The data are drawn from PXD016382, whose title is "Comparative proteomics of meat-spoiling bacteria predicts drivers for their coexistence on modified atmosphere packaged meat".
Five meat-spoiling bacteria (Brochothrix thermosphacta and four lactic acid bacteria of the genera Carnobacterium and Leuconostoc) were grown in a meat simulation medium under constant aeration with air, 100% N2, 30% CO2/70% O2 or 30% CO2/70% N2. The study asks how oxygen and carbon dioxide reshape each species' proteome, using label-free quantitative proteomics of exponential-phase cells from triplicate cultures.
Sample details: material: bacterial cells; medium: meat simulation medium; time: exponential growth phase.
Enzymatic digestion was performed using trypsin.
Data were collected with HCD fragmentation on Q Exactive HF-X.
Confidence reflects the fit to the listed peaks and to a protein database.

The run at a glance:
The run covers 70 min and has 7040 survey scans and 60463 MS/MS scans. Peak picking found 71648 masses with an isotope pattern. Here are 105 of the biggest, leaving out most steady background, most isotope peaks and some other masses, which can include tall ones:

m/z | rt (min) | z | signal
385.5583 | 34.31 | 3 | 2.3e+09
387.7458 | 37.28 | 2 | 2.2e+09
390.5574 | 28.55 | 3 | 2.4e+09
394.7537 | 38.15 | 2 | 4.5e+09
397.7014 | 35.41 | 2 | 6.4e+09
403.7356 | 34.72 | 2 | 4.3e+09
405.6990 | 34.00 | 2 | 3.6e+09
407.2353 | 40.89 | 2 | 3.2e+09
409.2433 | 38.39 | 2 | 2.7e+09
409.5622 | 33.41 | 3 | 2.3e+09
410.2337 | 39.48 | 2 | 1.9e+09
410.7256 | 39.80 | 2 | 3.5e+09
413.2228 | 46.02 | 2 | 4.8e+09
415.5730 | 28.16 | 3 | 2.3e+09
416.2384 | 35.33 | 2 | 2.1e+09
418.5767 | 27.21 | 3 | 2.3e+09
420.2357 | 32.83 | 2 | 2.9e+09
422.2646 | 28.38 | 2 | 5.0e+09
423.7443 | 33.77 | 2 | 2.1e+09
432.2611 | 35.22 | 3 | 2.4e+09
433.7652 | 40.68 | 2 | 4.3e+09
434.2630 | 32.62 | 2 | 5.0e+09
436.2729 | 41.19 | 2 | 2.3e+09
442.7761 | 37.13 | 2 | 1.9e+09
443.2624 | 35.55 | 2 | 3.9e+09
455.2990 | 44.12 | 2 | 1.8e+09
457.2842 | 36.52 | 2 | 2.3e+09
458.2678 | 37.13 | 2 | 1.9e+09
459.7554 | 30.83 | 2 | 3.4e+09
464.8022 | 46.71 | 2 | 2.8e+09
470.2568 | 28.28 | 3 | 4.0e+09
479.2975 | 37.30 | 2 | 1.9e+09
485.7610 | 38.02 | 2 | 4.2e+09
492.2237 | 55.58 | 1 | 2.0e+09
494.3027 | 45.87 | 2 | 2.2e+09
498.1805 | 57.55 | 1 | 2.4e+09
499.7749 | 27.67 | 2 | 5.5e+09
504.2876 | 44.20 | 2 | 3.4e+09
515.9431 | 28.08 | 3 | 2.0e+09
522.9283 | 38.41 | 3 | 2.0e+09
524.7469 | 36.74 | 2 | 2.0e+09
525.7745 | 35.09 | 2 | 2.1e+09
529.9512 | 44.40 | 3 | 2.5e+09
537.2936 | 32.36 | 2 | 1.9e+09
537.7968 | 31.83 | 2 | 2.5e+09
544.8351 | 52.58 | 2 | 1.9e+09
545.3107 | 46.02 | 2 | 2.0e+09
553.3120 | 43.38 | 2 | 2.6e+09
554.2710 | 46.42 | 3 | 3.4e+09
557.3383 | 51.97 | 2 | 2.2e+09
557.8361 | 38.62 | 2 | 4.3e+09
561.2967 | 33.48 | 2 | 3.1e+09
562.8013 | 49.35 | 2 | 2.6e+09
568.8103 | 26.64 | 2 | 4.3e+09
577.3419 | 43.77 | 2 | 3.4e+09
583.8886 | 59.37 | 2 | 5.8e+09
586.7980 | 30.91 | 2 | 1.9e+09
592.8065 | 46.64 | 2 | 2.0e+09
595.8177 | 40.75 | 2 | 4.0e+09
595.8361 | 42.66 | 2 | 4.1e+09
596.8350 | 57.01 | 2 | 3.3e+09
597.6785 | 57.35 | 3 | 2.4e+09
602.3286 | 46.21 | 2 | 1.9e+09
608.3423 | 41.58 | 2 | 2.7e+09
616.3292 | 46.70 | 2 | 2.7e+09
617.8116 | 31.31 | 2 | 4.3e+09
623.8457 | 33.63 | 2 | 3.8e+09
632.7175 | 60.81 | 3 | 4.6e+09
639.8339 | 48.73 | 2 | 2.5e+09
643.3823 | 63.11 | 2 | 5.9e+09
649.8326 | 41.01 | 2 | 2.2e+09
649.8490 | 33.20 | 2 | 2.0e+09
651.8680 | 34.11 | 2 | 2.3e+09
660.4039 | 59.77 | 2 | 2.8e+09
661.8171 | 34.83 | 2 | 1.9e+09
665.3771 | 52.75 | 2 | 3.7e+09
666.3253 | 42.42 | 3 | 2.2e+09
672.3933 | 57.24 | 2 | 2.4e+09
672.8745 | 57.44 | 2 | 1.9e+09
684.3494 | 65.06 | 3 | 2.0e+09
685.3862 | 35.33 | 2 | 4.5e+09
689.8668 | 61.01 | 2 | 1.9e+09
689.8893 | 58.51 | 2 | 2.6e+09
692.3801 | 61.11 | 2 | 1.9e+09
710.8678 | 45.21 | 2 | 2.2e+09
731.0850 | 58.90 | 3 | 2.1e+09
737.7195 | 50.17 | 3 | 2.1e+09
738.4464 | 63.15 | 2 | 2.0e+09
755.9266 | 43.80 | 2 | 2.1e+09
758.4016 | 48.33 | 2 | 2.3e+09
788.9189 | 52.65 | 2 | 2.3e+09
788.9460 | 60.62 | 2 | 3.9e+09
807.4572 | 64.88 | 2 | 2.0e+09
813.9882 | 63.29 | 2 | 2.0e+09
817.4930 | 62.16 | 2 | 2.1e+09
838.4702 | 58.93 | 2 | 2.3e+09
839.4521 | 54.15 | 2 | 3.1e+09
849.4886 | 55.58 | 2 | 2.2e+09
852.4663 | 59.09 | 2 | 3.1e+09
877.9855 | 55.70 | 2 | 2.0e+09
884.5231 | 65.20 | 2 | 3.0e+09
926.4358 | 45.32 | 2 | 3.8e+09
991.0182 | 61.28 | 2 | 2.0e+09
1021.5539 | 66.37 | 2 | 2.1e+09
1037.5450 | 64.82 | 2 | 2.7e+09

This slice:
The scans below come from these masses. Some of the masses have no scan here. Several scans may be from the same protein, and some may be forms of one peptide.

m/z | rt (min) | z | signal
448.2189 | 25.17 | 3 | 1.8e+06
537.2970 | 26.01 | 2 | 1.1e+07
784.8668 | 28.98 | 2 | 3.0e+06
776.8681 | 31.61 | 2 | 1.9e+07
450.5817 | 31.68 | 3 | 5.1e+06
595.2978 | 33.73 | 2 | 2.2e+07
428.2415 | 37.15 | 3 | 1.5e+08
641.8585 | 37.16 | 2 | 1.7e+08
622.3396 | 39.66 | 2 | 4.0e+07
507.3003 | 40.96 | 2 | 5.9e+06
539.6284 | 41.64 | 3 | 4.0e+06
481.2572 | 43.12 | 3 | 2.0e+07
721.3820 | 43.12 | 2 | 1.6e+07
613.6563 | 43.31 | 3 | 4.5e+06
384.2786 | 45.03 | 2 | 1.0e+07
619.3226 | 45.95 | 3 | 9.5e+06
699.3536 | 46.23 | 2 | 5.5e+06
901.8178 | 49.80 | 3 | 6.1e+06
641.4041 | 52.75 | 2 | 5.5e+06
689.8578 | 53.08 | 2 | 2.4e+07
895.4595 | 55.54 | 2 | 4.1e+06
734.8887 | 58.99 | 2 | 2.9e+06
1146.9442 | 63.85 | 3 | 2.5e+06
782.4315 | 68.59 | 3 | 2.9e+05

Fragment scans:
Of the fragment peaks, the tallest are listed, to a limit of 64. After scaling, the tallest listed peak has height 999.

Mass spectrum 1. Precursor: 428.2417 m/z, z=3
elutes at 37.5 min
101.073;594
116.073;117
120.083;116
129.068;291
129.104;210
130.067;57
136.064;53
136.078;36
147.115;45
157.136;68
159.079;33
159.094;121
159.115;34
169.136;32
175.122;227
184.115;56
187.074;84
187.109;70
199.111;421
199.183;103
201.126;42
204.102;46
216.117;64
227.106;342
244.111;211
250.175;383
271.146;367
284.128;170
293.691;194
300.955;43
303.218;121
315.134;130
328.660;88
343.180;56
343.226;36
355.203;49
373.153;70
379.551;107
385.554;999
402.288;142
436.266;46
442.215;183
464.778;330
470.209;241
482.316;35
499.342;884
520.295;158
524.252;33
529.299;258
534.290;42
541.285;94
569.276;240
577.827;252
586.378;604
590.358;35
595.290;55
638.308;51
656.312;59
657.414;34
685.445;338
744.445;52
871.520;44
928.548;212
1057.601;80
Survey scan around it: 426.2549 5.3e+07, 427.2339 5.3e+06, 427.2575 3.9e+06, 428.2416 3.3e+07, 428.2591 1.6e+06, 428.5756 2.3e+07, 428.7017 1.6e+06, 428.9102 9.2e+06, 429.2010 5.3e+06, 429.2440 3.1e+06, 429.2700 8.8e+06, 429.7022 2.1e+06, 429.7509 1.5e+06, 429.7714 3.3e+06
Match: GAPEGWVSPVKR [confident, 99%]
Source protein: Large ribosomal subunit protein uL16 (rplP, A0A1D2KCY3)
Ion assignments:
101.073,a(2)
129.068,b(2)
159.079,int EG-CO
159.094,immonium W
159.115,int VS-CO
175.122,y(1)
187.074,int EG
187.109,int VS
199.111,int PE-CO
216.117,int GW-CO
227.106,int PE
244.111,int GW
250.175,y(4)^2
284.128,int PEG
293.691,y(5)^2
303.218,y(2)
343.180,int GWV
343.226,y(6)^2
373.153,int EGW
385.554,y(10)^3
402.288,y(3)
436.266,y(7)^2
464.778,y(8)^2
470.209,int PEGW
482.316,y(4)-NH3
499.342,y(4)
520.295,y(9)-H2O^2
529.299,y(9)^2
569.276,int PEGWV
577.827,y(10)^2
586.378,y(5)
656.312,int PEGWVS
685.445,y(6)
871.520,y(7)
928.548,y(8)
1057.601,y(9)

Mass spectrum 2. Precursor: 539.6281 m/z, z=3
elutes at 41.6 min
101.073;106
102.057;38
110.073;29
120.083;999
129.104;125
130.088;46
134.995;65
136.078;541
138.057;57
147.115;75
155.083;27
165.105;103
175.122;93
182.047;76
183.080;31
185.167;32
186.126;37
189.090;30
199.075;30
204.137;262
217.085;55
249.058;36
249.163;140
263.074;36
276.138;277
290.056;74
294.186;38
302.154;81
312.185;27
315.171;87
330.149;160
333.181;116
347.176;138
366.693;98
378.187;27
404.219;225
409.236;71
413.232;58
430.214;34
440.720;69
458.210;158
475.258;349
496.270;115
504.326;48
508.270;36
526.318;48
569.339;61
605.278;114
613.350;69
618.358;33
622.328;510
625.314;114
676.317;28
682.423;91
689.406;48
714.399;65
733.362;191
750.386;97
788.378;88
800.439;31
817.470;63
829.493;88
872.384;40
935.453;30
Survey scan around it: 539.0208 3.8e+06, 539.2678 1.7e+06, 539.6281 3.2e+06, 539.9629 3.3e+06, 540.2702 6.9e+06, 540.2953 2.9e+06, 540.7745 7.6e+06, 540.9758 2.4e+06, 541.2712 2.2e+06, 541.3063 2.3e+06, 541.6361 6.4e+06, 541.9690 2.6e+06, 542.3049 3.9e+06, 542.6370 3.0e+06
Match: KPETLLFYESPHR [confident, 99%]
Source protein: Ribosomal RNA small subunit methyltransferase I (rsmI, A0A1D2LGR4)
Ion assignments:
102.057,immonium E
110.073,immonium H
120.083,immonium F
136.078,immonium Y
175.122,y(1)
312.185,y(2)
409.236,y(3)
496.270,y(4)
569.339,b(5)
625.314,y(5)
682.423,b(6)
788.378,y(6)
829.493,b(7)
935.453,y(7)
Probable second peptide in the scan: YIDEQLRDDYQTSLTHR, charge 4, m/z 539.02; its peaks: y(3) 413.232, y(4) 526.318, y(5) 613.350, y(6) 714.399

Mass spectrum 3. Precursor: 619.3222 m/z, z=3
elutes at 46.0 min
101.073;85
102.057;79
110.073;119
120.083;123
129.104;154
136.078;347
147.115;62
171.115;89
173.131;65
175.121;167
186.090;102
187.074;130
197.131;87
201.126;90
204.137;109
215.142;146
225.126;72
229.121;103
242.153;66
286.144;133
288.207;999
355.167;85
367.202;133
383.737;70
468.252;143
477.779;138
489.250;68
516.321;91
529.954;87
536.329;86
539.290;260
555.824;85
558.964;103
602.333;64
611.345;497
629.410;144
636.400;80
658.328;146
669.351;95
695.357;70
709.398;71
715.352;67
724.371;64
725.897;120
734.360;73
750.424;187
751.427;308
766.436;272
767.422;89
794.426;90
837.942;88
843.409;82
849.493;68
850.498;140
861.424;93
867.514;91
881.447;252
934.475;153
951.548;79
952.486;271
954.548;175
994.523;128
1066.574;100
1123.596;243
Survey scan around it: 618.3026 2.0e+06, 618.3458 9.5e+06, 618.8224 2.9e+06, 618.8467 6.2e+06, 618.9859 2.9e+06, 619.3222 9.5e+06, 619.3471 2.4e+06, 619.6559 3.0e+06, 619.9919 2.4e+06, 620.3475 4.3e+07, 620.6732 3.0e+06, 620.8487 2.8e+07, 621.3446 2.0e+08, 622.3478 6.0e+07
Match: unknown

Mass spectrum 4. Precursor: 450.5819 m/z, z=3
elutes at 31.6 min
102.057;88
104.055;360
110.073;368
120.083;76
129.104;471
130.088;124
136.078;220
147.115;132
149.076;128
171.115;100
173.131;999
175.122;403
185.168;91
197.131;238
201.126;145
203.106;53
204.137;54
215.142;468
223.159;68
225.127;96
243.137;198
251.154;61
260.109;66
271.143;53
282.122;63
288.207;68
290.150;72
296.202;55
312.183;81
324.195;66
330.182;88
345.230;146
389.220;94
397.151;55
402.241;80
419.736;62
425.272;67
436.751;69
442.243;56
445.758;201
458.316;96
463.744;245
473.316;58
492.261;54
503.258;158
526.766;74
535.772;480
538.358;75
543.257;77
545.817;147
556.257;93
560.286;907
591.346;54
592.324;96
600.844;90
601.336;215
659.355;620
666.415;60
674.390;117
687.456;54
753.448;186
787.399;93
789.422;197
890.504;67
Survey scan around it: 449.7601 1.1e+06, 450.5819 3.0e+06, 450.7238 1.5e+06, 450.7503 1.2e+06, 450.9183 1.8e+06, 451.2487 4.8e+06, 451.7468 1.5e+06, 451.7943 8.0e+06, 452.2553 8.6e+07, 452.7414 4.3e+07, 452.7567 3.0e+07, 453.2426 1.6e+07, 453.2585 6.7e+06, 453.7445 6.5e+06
Match: MQSIHSQLIHR [confident, 99%]
Source protein: Putative Esterase/lipase (BTBSAS_120032, A0A2X0QE42)
Ion assignments:
104.055,immonium M
110.073,immonium H
175.122,y(1)
260.109,b(2)
312.183,y(2)
425.272,y(3)
436.751,y(7)-H2O^2
445.758,y(7)^2
538.358,y(4)
545.817,y(9)^2
600.844,y(10)-H2O^2
601.336,y(10)-NH3^2
666.415,y(5)
753.448,y(6)
890.504,y(7)

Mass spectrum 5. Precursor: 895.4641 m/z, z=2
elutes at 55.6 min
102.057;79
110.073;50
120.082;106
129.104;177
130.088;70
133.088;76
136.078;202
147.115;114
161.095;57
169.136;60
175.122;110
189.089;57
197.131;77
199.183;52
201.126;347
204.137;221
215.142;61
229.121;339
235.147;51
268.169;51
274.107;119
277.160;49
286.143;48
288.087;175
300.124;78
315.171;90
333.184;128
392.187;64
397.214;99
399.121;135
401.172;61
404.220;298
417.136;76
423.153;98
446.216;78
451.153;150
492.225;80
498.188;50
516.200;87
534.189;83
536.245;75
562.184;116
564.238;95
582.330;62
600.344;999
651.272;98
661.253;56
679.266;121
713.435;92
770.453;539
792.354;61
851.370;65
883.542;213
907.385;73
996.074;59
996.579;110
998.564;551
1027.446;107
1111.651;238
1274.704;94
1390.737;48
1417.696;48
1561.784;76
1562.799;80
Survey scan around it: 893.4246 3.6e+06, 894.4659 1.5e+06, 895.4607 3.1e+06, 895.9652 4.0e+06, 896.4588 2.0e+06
Match: VEN[+0.9840]GDYIDIGLPVAEGK [fairly confident, 95%]
Source protein: Ethanolamine reactivating factor for ammonia lyase eutBC (eutA, A0A2X0QHV2)
Ion assignments:
102.057,immonium E
129.104,y(1)-H2O
130.088,y(1)-NH3
136.078,immonium Y
147.115,y(1)
169.136,int PV-CO
197.131,int PV
201.126,a(2)
204.137,y(2)
229.121,b(2)
268.169,int GLP
277.160,int YI
286.143,int DIG
288.087,int N[+0.9840]GD
315.171,y(3)-H2O
333.184,y(3)
392.187,int DYI
397.214,int PVAE
401.172,b(4)
404.220,y(4)
451.153,int N[+0.9840]GDY
498.188,b(5)-H2O
516.200,b(5)
582.330,y(6)-H2O
600.344,y(6)
651.272,a(6)
661.253,b(6)-H2O
679.266,b(6)
713.435,y(7)
770.453,y(8)
792.354,b(7)
883.542,y(9)
907.385,b(8)
998.564,y(10)
1111.651,y(11)
1274.704,y(12)
1561.784,y(15)
1562.799,y(15)+i

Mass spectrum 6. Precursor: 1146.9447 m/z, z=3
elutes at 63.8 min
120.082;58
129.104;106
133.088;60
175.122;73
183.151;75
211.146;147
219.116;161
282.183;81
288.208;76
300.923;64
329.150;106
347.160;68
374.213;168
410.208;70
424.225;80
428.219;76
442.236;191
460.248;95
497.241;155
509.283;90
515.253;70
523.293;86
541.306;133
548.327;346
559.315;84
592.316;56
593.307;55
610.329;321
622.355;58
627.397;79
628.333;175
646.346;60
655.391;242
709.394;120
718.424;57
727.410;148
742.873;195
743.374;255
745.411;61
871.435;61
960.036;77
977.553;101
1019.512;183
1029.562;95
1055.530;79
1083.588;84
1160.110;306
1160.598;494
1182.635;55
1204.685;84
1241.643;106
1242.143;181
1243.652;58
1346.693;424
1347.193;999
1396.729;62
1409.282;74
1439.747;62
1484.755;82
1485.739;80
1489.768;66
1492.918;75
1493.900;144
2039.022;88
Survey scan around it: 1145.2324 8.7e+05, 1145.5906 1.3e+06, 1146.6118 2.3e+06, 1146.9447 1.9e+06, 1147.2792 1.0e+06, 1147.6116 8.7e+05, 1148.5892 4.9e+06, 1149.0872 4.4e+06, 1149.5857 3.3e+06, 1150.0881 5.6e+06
Match: TTGSIVSVPIYPLAPQNSYHEVFSMAVPLYR via the M+2 peak [fairly confident, 90%]
Source protein: Putative Esterase/lipase (BTBSAS_120032, A0A2X0QE42)
Ion assignments:
120.082,immonium F
175.122,y(1)
282.183,int PLA
329.150,b(4)-H2O
347.160,b(4)
374.213,int PIY
442.236,b(5)-H2O
460.248,b(5)
541.306,b(6)-H2O
548.327,y(4)
559.315,b(6)
628.333,b(7)-H2O
646.346,b(7)
655.391,int PIYPLA
718.424,y(6)
727.410,b(8)-H2O
745.411,b(8)
1019.512,y(17)^2
1083.588,y(9)
1160.110,y(20)^2
1182.635,y(10)
1241.643,y(21)^2
1242.143,b(23)-H2O^2
1346.693,y(23)^2
1347.193,y(23)^2+i
1439.747,y(25)^2
1484.755,b(28)-H2O^2

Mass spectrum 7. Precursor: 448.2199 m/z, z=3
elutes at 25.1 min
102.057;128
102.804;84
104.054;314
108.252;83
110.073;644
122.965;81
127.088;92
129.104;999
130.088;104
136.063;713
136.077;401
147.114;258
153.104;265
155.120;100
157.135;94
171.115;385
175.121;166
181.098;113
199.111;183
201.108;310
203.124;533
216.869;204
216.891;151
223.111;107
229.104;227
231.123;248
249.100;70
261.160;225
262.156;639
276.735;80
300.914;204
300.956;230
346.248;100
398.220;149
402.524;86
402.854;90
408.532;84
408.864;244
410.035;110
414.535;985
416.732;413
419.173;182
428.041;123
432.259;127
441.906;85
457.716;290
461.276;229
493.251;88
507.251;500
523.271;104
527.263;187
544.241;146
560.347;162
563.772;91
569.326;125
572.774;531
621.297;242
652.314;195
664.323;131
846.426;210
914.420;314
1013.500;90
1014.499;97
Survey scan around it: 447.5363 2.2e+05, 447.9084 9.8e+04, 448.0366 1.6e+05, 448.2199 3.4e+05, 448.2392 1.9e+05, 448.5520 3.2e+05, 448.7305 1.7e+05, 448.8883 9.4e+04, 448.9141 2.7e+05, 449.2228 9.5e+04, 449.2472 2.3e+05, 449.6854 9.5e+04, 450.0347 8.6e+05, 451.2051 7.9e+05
Match: TPMVSYHEHNK [confident, 99%]
Source protein: Ribosomal RNA small subunit methyltransferase I (rsmI, A0A1D2LGR4)
Ion assignments:
102.057,immonium E
104.054,immonium M
110.073,immonium H
129.104,y(1)-H2O
130.088,y(1)-NH3
136.077,immonium Y
147.114,y(1)
171.115,a(2)
181.098,b(2)-H2O
199.111,b(2)
261.160,y(2)
398.220,y(3)
414.535,y(10)^3
457.716,y(7)^2
507.251,y(8)^2
527.263,y(4)
563.772,y(9)-H2O^2
572.774,y(9)^2
621.297,y(10)^2
664.323,y(5)
914.420,y(7)
1013.500,y(8)
1014.499,y(8)+i

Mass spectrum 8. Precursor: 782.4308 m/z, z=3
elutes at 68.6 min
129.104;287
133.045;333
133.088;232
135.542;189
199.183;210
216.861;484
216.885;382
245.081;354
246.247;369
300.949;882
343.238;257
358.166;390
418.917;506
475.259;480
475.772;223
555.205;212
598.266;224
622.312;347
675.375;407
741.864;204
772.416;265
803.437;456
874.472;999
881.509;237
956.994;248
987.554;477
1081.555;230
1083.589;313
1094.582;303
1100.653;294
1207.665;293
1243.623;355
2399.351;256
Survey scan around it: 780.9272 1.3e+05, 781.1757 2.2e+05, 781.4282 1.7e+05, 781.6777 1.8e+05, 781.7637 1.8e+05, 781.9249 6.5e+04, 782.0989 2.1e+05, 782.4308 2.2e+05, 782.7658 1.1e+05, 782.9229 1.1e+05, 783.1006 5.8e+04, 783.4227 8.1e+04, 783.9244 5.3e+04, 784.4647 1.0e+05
Match: KLTPLAQEMAC[+57.0215]ILAQSIGAAEK via the M+2 peak [fairly confident, 90%]
Source protein: Ethanolamine reactivating factor for ammonia lyase eutBC (eutA, A0A2X0QHV2)
Ion assignments:
129.104,y(1)-H2O
133.045,immonium C(cam)
343.238,b(3)
475.259,y(5)
622.312,b(11)^2
675.375,y(7)
803.437,y(8)
874.472,y(9)
881.509,b(8)
987.554,y(10)
1083.589,b(10)
1100.653,y(11)
1243.623,b(11)

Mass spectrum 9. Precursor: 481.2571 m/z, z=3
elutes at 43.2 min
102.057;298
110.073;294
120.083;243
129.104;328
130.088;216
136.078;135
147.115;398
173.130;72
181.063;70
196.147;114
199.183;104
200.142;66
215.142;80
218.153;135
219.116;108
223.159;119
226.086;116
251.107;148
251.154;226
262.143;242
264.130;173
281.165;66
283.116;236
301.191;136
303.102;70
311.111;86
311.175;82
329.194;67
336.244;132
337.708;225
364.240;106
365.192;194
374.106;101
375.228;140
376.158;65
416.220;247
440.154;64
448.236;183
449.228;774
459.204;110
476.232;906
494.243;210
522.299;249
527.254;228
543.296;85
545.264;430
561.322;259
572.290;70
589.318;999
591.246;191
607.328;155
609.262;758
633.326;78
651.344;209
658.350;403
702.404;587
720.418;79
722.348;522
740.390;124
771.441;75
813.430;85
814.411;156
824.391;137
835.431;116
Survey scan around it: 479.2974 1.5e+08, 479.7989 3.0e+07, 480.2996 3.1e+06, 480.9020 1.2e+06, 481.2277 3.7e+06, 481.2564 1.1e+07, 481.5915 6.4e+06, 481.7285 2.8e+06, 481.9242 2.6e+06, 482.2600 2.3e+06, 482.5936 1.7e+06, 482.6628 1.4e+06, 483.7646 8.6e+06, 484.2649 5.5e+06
Match: ENIHIILEDM[+15.9949]AK [confident, 99%]
Source protein: Tautomerase (ywhB, A0A1D2KNE5)
Ion assignments:
102.057,a(1)
110.073,immonium H
129.104,y(1)-H2O
130.088,y(1)-NH3
147.115,y(1)
200.142,y(2)-H2O
218.153,y(2)
223.159,int IH-CO
226.086,b(2)-H2O
251.154,int IH
301.191,y(3)-CH4SO
364.240,int IHI
365.192,y(3)
416.220,y(4)-CH4SO
476.232,b(4)-H2O
494.243,b(4)
543.296,y(9)^2
545.264,y(5)-CH4SO
589.318,b(5)-H2O
591.246,y(5)-H2O
607.328,b(5)
609.262,y(5)
658.350,y(6)-CH4SO
702.404,b(6)-H2O
720.418,b(6)
722.348,y(6)
771.441,y(7)-CH4SO
835.431,y(7)
Probable second peptide in the scan: M[+15.9949]YEFLDK, charge 2, m/z 481.23; its peaks: y(2) 262.143, b(2) 311.111, y(3) 375.228, b(3) 440.154, y(4) 522.299, y(5) 651.344, y(6) 814.411

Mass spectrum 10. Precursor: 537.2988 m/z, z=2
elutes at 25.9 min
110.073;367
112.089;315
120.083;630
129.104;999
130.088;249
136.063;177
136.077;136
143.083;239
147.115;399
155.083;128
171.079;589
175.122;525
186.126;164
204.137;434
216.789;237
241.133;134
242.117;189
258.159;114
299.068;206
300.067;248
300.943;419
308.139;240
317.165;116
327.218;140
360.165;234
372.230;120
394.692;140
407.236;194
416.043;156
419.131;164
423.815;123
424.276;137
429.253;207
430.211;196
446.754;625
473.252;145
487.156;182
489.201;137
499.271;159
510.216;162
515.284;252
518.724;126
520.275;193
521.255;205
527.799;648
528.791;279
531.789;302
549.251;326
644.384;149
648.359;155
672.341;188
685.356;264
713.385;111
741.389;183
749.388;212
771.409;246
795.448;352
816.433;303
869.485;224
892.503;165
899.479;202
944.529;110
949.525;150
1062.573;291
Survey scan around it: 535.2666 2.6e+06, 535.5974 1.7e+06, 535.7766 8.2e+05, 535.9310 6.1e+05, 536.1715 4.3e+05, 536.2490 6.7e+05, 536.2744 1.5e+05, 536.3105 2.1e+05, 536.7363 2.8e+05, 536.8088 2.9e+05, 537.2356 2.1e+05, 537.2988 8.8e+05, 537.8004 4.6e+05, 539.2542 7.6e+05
Match: TRGDELVQR [fairly confident, 90%]
Source protein: Ribosomal RNA small subunit methyltransferase I (rsmI, A0A1D2LGR4)
Ion assignments:
112.089,immonium R-NH3
175.122,y(1)
241.133,b(2)-NH3
258.159,b(2)
430.211,b(4)
644.384,y(5)
672.341,b(6)
771.409,b(7)
816.433,y(7)
899.479,b(8)

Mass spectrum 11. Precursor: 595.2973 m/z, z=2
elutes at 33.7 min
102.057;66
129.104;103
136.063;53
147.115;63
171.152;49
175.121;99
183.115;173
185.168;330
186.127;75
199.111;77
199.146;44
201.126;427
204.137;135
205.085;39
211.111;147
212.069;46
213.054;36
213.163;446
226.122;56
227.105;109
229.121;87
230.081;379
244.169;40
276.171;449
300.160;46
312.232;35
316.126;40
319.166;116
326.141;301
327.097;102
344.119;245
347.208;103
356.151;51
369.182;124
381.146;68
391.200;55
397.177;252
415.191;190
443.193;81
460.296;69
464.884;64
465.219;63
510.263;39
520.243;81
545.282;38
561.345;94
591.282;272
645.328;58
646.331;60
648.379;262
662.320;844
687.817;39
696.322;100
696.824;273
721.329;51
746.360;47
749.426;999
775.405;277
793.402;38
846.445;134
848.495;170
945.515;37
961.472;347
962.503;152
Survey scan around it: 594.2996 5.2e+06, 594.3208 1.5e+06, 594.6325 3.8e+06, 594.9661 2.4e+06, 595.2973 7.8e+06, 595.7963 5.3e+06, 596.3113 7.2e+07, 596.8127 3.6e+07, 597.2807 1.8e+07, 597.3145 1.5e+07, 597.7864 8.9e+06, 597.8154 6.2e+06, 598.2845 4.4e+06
Match: EVDAIAAEDTR [confident, 99%]
Source protein: Ribosomal RNA small subunit methyltransferase I (rsmI, A0A1D2LGR4)
Ion assignments:
102.057,a(1)
175.121,y(1)
201.126,a(2)
211.111,b(2)-H2O
229.121,b(2)
276.171,y(2)
300.160,int DAI
326.141,b(3)-H2O
391.200,y(3)
397.177,b(4)-H2O
415.191,b(4)
510.263,b(5)-H2O
520.243,y(4)
591.282,y(5)
662.320,y(6)
775.405,y(7)
846.445,y(8)
961.472,y(9)

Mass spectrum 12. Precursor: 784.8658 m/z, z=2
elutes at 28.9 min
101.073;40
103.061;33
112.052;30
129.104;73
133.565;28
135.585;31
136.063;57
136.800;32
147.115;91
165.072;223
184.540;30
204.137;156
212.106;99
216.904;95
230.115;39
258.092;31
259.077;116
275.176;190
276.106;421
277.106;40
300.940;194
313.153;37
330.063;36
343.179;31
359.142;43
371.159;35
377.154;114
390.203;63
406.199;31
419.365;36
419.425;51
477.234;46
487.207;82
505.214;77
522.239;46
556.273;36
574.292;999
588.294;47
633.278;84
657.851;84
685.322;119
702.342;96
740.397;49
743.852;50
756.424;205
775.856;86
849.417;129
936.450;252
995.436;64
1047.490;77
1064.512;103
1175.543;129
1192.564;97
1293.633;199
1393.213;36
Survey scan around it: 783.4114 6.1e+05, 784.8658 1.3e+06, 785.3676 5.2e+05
Match: M[+15.9949]QTQQSFQPSDAGK [confident, 99%]
Source protein: Ribosomal RNA small subunit methyltransferase I (rsmI, A0A1D2LGR4)
Ion assignments:
101.073,immonium Q
129.104,y(1)-H2O
147.115,y(1)
204.137,y(2)
212.106,b(2)-CH4SO
230.115,int QT
258.092,b(2)-H2O
259.077,b(2)-NH3
275.176,y(3)
276.106,b(2)
313.153,b(3)-CH4SO
359.142,b(3)-H2O
371.159,int PSDA
377.154,b(3)
390.203,y(4)
477.234,y(5)
487.207,b(4)-H2O
505.214,b(4)
556.273,y(6)-H2O
574.292,y(6)
633.278,b(5)
685.322,y(7)-NH3
702.342,y(7)
775.856,precursor-H2O^2
849.417,y(8)
936.450,y(9)
995.436,b(8)
1047.490,y(10)-NH3
1064.512,y(10)
1175.543,y(11)-NH3
1192.564,y(11)
1293.633,y(12)

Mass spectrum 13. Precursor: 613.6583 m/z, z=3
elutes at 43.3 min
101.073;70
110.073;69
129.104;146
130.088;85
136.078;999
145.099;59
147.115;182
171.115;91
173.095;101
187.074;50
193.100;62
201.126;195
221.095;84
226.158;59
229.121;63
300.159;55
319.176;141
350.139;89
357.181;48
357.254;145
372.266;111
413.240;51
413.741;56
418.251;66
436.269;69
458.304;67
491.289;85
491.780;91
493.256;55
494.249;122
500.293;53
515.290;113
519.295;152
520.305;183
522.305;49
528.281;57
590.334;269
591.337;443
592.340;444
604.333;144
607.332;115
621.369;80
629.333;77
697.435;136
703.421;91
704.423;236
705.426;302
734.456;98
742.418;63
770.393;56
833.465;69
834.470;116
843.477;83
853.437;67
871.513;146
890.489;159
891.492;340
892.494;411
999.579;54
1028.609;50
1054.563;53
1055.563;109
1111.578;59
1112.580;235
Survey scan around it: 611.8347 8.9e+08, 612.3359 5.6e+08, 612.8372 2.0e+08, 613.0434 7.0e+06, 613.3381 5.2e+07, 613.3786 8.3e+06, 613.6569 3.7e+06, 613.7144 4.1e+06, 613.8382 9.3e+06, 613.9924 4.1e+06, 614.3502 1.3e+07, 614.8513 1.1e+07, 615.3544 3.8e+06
Match: unassigned

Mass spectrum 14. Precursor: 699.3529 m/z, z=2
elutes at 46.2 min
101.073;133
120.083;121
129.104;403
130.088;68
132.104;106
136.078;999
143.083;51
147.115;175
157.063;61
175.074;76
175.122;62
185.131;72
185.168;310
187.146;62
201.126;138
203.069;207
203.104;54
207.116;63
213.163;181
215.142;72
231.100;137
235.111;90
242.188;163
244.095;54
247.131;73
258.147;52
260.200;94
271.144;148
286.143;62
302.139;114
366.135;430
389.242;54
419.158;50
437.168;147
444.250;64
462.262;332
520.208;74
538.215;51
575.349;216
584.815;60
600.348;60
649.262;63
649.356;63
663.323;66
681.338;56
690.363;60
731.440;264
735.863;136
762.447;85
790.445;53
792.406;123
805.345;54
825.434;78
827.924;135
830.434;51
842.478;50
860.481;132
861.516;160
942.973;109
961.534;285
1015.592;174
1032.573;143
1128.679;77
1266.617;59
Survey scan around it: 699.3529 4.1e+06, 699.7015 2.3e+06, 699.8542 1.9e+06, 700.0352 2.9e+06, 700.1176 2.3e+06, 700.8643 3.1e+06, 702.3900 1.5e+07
Match: SDYATEGVLKSDI [confident, 99%]
Source protein: Tautomerase (ywhB, A0A1D2KNE5)
Ion assignments:
132.104,y(1)
136.078,immonium Y
175.074,a(2)
185.168,int VL-CO
203.069,b(2)
203.104,int TE-CO
207.116,int YA-CO
213.163,int VL
231.100,int TE
235.111,int YA
242.188,int LK
247.131,y(2)
286.143,int EGV
302.139,int ATE
366.135,b(3)
419.158,b(4)-H2O
437.168,b(4)
444.250,y(4)-H2O
462.262,y(4)
520.208,b(5)-H2O
575.349,y(5)
731.440,y(7)
805.345,b(8)-H2O
842.478,y(8)-H2O
860.481,y(8)
961.534,y(9)
1032.573,y(10)

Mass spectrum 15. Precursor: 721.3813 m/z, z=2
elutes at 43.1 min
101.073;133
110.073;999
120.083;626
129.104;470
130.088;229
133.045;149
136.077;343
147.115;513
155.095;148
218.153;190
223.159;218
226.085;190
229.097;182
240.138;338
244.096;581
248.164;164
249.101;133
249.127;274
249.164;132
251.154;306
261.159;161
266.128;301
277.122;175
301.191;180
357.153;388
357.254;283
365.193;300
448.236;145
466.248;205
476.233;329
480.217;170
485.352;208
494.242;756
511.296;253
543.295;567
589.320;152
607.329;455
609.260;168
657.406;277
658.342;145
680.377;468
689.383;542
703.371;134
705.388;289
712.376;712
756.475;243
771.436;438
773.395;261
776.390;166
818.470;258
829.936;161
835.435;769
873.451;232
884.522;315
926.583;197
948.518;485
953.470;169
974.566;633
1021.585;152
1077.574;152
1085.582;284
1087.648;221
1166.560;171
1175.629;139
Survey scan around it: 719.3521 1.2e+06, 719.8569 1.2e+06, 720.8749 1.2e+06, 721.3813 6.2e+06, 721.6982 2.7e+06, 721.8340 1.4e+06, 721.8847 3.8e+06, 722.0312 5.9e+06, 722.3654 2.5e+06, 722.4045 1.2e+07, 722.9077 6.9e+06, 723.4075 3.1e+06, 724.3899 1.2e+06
Same neutral mass as scan 9, in a different charge state and at about the same time. Shared peaks include that scan's b(4), b(5), y(1), y(2), y(3), y(5), y(7) and y(9)^2.
Match: ENIHIILEDM[+15.9949]AK [confident, 99%]
Source protein: Tautomerase (ywhB, A0A1D2KNE5)
Ion assignments:
110.073,immonium H
129.104,y(1)-H2O
130.088,y(1)-NH3
147.115,y(1)
218.153,y(2)
223.159,int IH-CO
226.085,b(2)-H2O
244.096,b(2)
251.154,int IH
301.191,y(3)-CH4SO
365.193,y(3)
466.248,y(8)-NH3^2
476.233,b(4)-H2O
480.217,y(4)
494.242,b(4)
511.296,y(9)-CH4SO^2
543.295,y(9)^2
589.320,b(5)-H2O
607.329,b(5)
609.260,y(5)
689.383,precursor-CH4SO^2
712.376,precursor-H2O^2
771.436,y(7)-CH4SO
835.435,y(7)
884.522,y(8)-CH4SO
948.518,y(8)
1021.585,y(9)-CH4SO
1077.574,b(9)
1085.582,y(9)
Probable second peptide in the scan: GTVC[+57.0215]SLGDNDAM[+15.9949]GLVGDKPLK, charge 3, m/z 721.70; its peaks: y(3) 357.254, y(4) 485.352, y(6) 657.406, y(7) 756.475, y(9) 926.583

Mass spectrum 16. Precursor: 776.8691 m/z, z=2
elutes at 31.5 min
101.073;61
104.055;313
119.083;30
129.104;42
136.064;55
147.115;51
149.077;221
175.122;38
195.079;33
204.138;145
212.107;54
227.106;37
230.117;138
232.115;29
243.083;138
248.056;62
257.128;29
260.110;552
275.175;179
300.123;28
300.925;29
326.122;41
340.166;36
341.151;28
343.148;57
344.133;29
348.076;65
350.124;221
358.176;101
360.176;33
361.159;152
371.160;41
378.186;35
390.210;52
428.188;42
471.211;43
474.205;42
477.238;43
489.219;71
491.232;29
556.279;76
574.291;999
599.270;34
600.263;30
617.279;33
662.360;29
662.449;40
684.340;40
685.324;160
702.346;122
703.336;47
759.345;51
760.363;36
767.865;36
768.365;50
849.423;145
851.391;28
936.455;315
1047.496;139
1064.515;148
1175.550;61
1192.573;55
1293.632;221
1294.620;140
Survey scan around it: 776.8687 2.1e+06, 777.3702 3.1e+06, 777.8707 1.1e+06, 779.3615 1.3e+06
Against scan 12, the neutral mass is about 15.99 Da lighter. The peaks in common include that scan's y(5), y(6), y(7), y(8), y(9), y(10), y(11) and y(12). Shifted by that mass: scan 12's b(2) to 260.110, b(3) to 361.159, b(4) to 489.219, b(5) to 617.279.
Match: MQTQQSFQPSDAGK [confident, 99%]
Source protein: Ribosomal RNA small subunit methyltransferase I (rsmI, A0A1D2LGR4)
Ion assignments:
101.073,immonium Q
104.055,immonium M
129.104,y(1)-H2O
147.115,y(1)
204.138,y(2)
212.107,int QT-H2O
230.117,int QT
232.115,a(2)
243.083,b(2)-NH3
257.128,int QQ
260.110,b(2)
275.175,y(3)
300.123,int PSD
340.166,int QTQ-H2O
343.148,b(3)-H2O
344.133,b(3)-NH3
358.176,int QTQ
361.159,b(3)
371.160,int PSDA
471.211,b(4)-H2O
477.238,y(5)
489.219,b(4)
491.232,int QQSF
556.279,y(6)-H2O
574.291,y(6)
599.270,b(5)-H2O
617.279,b(5)
684.340,y(7)-H2O
685.324,y(7)-NH3
702.346,y(7)
767.865,precursor-H2O^2
768.365,precursor-H2O^2+i
849.423,y(8)
851.391,b(7)
936.455,y(9)
1047.496,y(10)-NH3
1064.515,y(10)
1175.550,y(11)-NH3
1192.573,y(11)
1293.632,y(12)

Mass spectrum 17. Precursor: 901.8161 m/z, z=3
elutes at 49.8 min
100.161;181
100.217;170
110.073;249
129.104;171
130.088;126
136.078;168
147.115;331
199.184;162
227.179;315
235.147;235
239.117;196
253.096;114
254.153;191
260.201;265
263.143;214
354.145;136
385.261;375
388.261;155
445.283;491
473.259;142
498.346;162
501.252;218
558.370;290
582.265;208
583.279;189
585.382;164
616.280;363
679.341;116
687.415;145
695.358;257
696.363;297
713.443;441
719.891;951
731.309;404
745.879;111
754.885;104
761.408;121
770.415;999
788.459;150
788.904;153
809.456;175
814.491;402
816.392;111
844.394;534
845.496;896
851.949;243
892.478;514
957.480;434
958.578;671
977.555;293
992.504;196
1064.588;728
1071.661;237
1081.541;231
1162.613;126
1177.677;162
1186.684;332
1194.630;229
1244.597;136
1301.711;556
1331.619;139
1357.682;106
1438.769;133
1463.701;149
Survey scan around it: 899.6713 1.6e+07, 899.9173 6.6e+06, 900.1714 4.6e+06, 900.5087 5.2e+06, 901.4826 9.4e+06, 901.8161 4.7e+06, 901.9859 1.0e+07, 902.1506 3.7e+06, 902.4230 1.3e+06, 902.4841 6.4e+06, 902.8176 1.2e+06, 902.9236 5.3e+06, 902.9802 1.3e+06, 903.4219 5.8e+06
Match: ATVVGAGSHTAEISGSTISYTGASLPLR [fairly confident, 90%]
Source protein: Ethanolamine reactivating factor for ammonia lyase eutBC (eutA, A0A2X0QHV2)
Ion assignments:
110.073,immonium H
136.078,immonium Y
254.153,b(3)-H2O
385.261,y(3)
498.346,y(4)
585.382,y(5)
713.443,y(7)
754.885,b(17)-H2O^2
814.491,y(8)
977.555,y(9)
1064.588,y(10)
1081.541,b(12)
1177.677,y(11)
1194.630,b(13)

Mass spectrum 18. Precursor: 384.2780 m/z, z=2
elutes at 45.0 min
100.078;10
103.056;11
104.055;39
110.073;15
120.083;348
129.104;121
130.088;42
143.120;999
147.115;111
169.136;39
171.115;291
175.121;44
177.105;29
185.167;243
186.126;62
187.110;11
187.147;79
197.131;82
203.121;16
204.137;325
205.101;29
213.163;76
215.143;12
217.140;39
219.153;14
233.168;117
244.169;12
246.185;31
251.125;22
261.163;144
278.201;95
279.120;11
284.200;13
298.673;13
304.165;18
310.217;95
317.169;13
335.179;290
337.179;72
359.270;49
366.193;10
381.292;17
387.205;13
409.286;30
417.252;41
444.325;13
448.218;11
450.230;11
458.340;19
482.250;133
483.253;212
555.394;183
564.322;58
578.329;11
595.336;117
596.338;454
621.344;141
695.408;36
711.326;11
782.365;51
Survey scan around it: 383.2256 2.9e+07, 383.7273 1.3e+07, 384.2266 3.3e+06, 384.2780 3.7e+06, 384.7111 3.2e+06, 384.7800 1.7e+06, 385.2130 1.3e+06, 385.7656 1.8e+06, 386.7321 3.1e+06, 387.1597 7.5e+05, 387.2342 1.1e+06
Match: VLPVIVK [confident, 99%]
Source protein: Ethanolamine reactivating factor for ammonia lyase eutBC (eutA, A0A2X0QHV2)
Ion assignments:
129.104,y(1)-H2O
130.088,y(1)-NH3
147.115,y(1)
185.167,a(2)
213.163,b(2)
246.185,y(2)
278.201,y(5)^2
310.217,b(3)
359.270,y(3)
381.292,a(4)
409.286,b(4)
458.340,y(4)
555.394,y(5)

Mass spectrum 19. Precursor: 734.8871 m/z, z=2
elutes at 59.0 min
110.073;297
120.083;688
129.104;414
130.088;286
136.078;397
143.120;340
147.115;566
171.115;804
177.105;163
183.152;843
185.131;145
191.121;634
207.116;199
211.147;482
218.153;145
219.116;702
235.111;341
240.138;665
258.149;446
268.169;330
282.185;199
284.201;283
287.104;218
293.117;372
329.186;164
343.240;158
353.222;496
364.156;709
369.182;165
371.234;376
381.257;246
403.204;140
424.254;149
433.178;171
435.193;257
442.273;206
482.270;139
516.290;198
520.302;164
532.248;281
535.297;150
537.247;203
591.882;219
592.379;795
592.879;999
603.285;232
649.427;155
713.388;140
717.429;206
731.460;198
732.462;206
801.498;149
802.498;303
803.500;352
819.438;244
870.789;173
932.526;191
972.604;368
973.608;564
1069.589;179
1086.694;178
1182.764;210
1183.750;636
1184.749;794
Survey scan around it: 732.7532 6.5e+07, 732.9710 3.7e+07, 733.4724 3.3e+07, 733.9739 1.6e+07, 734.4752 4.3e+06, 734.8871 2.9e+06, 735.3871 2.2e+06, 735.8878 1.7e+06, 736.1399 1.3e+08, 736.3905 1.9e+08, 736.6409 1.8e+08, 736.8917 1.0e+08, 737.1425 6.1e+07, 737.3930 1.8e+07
Match: [+43.0058]-ENIHIILEDMAK [doubtful, 30%]
Source protein: Tautomerase (ywhB, A0A1D2KNE5), if the peptide is right
Ion assignments:
110.073,immonium H
129.104,y(1)-H2O
130.088,y(1)-NH3
147.115,y(1)
218.153,y(2)
287.104,b(2)
535.297,y(9)^2
537.247,b(4)
819.438,y(7)
932.526,y(8)
1069.589,y(9)

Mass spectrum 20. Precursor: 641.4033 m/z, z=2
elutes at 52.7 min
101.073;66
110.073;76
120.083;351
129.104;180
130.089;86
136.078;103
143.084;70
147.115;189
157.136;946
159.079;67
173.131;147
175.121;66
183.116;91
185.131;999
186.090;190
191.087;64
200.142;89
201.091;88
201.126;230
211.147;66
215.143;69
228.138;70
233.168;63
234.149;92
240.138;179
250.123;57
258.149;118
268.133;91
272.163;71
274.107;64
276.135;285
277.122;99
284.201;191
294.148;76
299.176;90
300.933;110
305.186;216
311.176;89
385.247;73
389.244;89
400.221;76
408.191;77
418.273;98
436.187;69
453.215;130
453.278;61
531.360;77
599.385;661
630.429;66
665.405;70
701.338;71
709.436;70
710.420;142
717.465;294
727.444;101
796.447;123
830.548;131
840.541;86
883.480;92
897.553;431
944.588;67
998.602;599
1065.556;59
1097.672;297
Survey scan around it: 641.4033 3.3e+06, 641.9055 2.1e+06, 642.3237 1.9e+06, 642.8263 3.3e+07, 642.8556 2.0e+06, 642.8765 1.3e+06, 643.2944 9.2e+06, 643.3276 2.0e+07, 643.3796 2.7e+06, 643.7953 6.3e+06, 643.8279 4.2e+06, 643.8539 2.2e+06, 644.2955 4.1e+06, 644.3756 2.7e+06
Match: AIVTGLQPLIEK [confident, 99%]
Source protein: Ethanolamine reactivating factor for ammonia lyase eutBC (eutA, A0A2X0QHV2)
Ion assignments:
101.073,immonium Q
129.104,y(1)-H2O
130.089,y(1)-NH3
147.115,y(1)
157.136,a(2)
159.079,int TG
173.131,int VT-CO
183.116,int VT-H2O
185.131,b(2)
201.126,int VT
211.147,int PL
258.149,y(2)-H2O
272.163,int TGL
284.201,b(3)
299.176,int GLQ
385.247,b(4)
389.244,y(3)
400.221,int TGLQ
453.278,int PLIE
599.385,y(5)
665.405,b(7)-H2O
709.436,y(6)-H2O
710.420,y(6)-NH3
727.444,y(6)
897.553,y(8)
998.602,y(9)
1097.672,y(10)

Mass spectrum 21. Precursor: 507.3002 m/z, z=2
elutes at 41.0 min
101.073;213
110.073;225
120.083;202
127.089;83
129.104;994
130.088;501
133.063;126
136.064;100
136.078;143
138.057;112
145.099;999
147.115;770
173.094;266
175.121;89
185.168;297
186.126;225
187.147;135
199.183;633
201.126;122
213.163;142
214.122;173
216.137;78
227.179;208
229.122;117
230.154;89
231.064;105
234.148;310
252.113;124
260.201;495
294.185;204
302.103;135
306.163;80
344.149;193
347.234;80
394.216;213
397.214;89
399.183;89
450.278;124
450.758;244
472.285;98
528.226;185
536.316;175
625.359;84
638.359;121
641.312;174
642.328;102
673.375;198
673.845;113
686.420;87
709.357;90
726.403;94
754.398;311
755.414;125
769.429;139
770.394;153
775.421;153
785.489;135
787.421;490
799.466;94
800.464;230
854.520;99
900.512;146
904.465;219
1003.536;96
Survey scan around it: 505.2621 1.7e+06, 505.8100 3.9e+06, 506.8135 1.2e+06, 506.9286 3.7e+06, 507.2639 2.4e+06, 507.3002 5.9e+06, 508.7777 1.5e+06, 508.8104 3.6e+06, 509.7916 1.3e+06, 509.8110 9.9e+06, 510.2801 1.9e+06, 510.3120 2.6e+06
Match: LLNHFEIK [confident, 99%]
Source protein: Ribosomal RNA small subunit methyltransferase I (rsmI, A0A1D2LGR4)
Ion assignments:
110.073,immonium H
120.083,immonium F
129.104,y(1)-H2O
130.088,y(1)-NH3
147.115,y(1)
199.183,a(2)
227.179,b(2)
260.201,y(2)
394.216,y(6)^2
399.183,int NHF
450.758,y(7)^2
528.226,int NHFE
536.316,y(4)
625.359,b(5)
673.375,y(5)
726.403,a(6)
754.398,b(6)
770.394,y(6)-NH3
787.421,y(6)
900.512,y(7)

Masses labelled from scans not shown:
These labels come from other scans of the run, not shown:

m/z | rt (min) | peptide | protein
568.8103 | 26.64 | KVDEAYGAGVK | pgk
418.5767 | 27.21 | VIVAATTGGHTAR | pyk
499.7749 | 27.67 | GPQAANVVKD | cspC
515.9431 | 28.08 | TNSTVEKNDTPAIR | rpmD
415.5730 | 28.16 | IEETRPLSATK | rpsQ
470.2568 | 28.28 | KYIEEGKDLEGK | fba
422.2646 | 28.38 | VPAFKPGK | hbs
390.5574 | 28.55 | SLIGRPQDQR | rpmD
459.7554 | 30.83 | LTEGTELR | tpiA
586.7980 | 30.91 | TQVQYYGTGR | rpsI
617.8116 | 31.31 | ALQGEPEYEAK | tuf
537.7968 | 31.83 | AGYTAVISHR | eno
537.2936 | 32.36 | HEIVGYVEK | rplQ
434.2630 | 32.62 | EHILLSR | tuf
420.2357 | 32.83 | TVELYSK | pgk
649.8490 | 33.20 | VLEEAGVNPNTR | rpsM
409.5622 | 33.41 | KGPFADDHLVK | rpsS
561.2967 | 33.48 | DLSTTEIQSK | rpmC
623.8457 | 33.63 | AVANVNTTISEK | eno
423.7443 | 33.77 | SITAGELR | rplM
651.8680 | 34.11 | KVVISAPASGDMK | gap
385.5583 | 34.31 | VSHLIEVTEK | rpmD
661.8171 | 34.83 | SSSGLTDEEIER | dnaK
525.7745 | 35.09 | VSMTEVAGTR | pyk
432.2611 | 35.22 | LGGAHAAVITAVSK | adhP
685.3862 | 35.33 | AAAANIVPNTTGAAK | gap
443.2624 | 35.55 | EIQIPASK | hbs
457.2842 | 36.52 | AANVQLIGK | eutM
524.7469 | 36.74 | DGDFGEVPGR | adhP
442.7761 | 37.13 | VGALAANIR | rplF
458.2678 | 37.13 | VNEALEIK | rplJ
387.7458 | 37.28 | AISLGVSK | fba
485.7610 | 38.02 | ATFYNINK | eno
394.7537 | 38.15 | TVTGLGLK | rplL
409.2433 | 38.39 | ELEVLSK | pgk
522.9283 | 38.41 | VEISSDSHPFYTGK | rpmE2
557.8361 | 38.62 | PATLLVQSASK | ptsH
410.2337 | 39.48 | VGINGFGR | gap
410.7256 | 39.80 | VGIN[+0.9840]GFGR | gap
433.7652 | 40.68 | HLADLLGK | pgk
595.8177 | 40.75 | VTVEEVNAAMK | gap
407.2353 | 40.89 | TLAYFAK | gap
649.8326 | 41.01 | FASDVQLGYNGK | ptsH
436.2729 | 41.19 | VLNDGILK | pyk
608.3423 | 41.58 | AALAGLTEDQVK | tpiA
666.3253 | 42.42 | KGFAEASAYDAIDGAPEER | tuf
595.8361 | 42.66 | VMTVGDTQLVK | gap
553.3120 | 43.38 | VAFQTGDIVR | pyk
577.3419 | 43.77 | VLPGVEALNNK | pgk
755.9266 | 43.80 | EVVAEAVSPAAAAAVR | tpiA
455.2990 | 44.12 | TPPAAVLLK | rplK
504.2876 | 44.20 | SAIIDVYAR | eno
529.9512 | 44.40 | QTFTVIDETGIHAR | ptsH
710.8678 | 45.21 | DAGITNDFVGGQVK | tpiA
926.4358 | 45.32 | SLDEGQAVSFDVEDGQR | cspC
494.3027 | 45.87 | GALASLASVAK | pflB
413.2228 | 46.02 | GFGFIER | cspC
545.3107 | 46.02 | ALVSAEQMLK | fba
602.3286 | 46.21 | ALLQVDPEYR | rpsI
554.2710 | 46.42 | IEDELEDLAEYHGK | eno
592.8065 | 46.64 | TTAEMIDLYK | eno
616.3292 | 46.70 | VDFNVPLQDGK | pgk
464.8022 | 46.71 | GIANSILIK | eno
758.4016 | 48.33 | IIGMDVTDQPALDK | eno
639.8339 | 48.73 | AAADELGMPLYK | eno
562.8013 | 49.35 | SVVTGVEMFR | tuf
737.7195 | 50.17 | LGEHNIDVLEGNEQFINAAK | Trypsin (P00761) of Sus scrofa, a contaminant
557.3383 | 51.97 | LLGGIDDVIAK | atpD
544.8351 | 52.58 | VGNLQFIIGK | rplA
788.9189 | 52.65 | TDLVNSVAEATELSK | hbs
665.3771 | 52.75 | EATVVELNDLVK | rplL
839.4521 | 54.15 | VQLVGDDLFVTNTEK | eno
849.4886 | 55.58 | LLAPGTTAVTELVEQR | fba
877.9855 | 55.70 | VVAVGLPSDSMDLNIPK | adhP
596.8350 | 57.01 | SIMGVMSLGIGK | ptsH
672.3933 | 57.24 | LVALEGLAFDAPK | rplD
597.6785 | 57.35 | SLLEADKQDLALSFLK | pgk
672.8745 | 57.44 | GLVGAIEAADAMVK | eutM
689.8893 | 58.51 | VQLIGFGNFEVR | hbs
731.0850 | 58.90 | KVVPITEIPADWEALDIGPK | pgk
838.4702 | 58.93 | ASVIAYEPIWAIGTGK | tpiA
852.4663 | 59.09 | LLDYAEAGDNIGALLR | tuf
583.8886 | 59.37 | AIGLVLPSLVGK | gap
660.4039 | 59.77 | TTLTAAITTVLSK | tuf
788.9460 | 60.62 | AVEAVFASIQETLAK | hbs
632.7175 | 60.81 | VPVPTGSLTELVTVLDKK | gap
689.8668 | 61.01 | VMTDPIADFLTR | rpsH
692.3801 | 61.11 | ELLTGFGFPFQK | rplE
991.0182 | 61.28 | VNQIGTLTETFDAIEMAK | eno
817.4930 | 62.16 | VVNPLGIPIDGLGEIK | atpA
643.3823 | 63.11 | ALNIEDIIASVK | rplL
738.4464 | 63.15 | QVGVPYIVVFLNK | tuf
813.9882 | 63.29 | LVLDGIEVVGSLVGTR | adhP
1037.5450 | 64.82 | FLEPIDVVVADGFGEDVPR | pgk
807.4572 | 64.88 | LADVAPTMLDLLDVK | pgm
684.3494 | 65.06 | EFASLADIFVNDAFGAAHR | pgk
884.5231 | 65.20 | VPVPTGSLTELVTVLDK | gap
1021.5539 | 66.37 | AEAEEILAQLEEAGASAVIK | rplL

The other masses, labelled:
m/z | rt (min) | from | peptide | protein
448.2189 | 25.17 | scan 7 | TPMVSYHEHNK | rsmI
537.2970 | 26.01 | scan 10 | TRGDELVQR | rsmI
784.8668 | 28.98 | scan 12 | M[+15.9949]QTQQSFQPSDAGK | rsmI
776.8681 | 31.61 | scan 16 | MQTQQSFQPSDAGK | rsmI
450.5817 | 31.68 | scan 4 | MQSIHSQLIHR | Putative Esterase/lipase (A0A2X0QE42)
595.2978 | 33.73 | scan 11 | EVDAIAAEDTR | rsmI
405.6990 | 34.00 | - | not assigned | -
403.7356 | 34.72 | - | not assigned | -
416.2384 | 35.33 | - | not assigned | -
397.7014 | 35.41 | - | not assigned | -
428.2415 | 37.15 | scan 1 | GAPEGWVSPVKR | rplP
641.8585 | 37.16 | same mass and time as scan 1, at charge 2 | GAPEGWVSPVKR | rplP
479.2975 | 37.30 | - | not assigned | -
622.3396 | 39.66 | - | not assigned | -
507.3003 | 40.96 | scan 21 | LLNHFEIK | rsmI
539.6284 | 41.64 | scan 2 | KPETLLFYESPHR | rsmI
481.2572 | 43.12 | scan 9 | ENIHIILEDM[+15.9949]AK | ywhB
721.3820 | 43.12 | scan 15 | ENIHIILEDM[+15.9949]AK | ywhB
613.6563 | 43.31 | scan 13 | not assigned | -
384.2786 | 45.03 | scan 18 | VLPVIVK | eutA
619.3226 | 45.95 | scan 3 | not assigned | -
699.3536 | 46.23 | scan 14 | SDYATEGVLKSDI | ywhB
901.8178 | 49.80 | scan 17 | ATVVGAGSHTAEISGSTISYTGASLPLR | eutA
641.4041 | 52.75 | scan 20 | AIVTGLQPLIEK | eutA
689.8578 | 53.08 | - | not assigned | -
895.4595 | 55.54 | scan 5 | VEN[+0.9840]GDYIDIGLPVAEGK | eutA
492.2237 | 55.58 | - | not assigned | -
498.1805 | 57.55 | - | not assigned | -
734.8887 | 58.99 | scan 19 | [+43.0058]-ENIHIILEDMAK (only a guess) | ywhB, if the peptide is right
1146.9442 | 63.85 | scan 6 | TTGSIVSVPIYPLAPQNSYHEVFSMAVPLYR via the M+2 peak | Putative Esterase/lipase (A0A2X0QE42)
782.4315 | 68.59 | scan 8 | KLTPLAQEMAC[+57.0215]ILAQSIGAAEK via the M+2 peak | eutA

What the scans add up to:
- Scans 2, 7, 10, 11, 12, 16 and 21: 6 peptides of Ribosomal RNA small subunit methyltransferase I (rsmI, A0A1D2LGR4). These scans cover residues 1-14, 38-48, 53-71, 73-81 and 163-175 of its 299 residues.
- Scans 4 and 6: 2 peptides of Putative Esterase/lipase (BTBSAS_120032, A0A2X0QE42). These scans cover residues 1-11 and 107-137 of its 303 residues.
- Scans 5, 8, 17, 18 and 20: 5 peptides of Ethanolamine reactivating factor for ammonia lyase eutBC (eutA, A0A2X0QHV2). These scans cover residues 217-238, 312-339, 399-410 and 448-471 of its 476 residues.
- Scans 9, 14 and 15: 2 peptides of Tautomerase (ywhB, A0A1D2KNE5). These scans cover residues 37-61 of its 61 residues. Scan 19 may belong here too.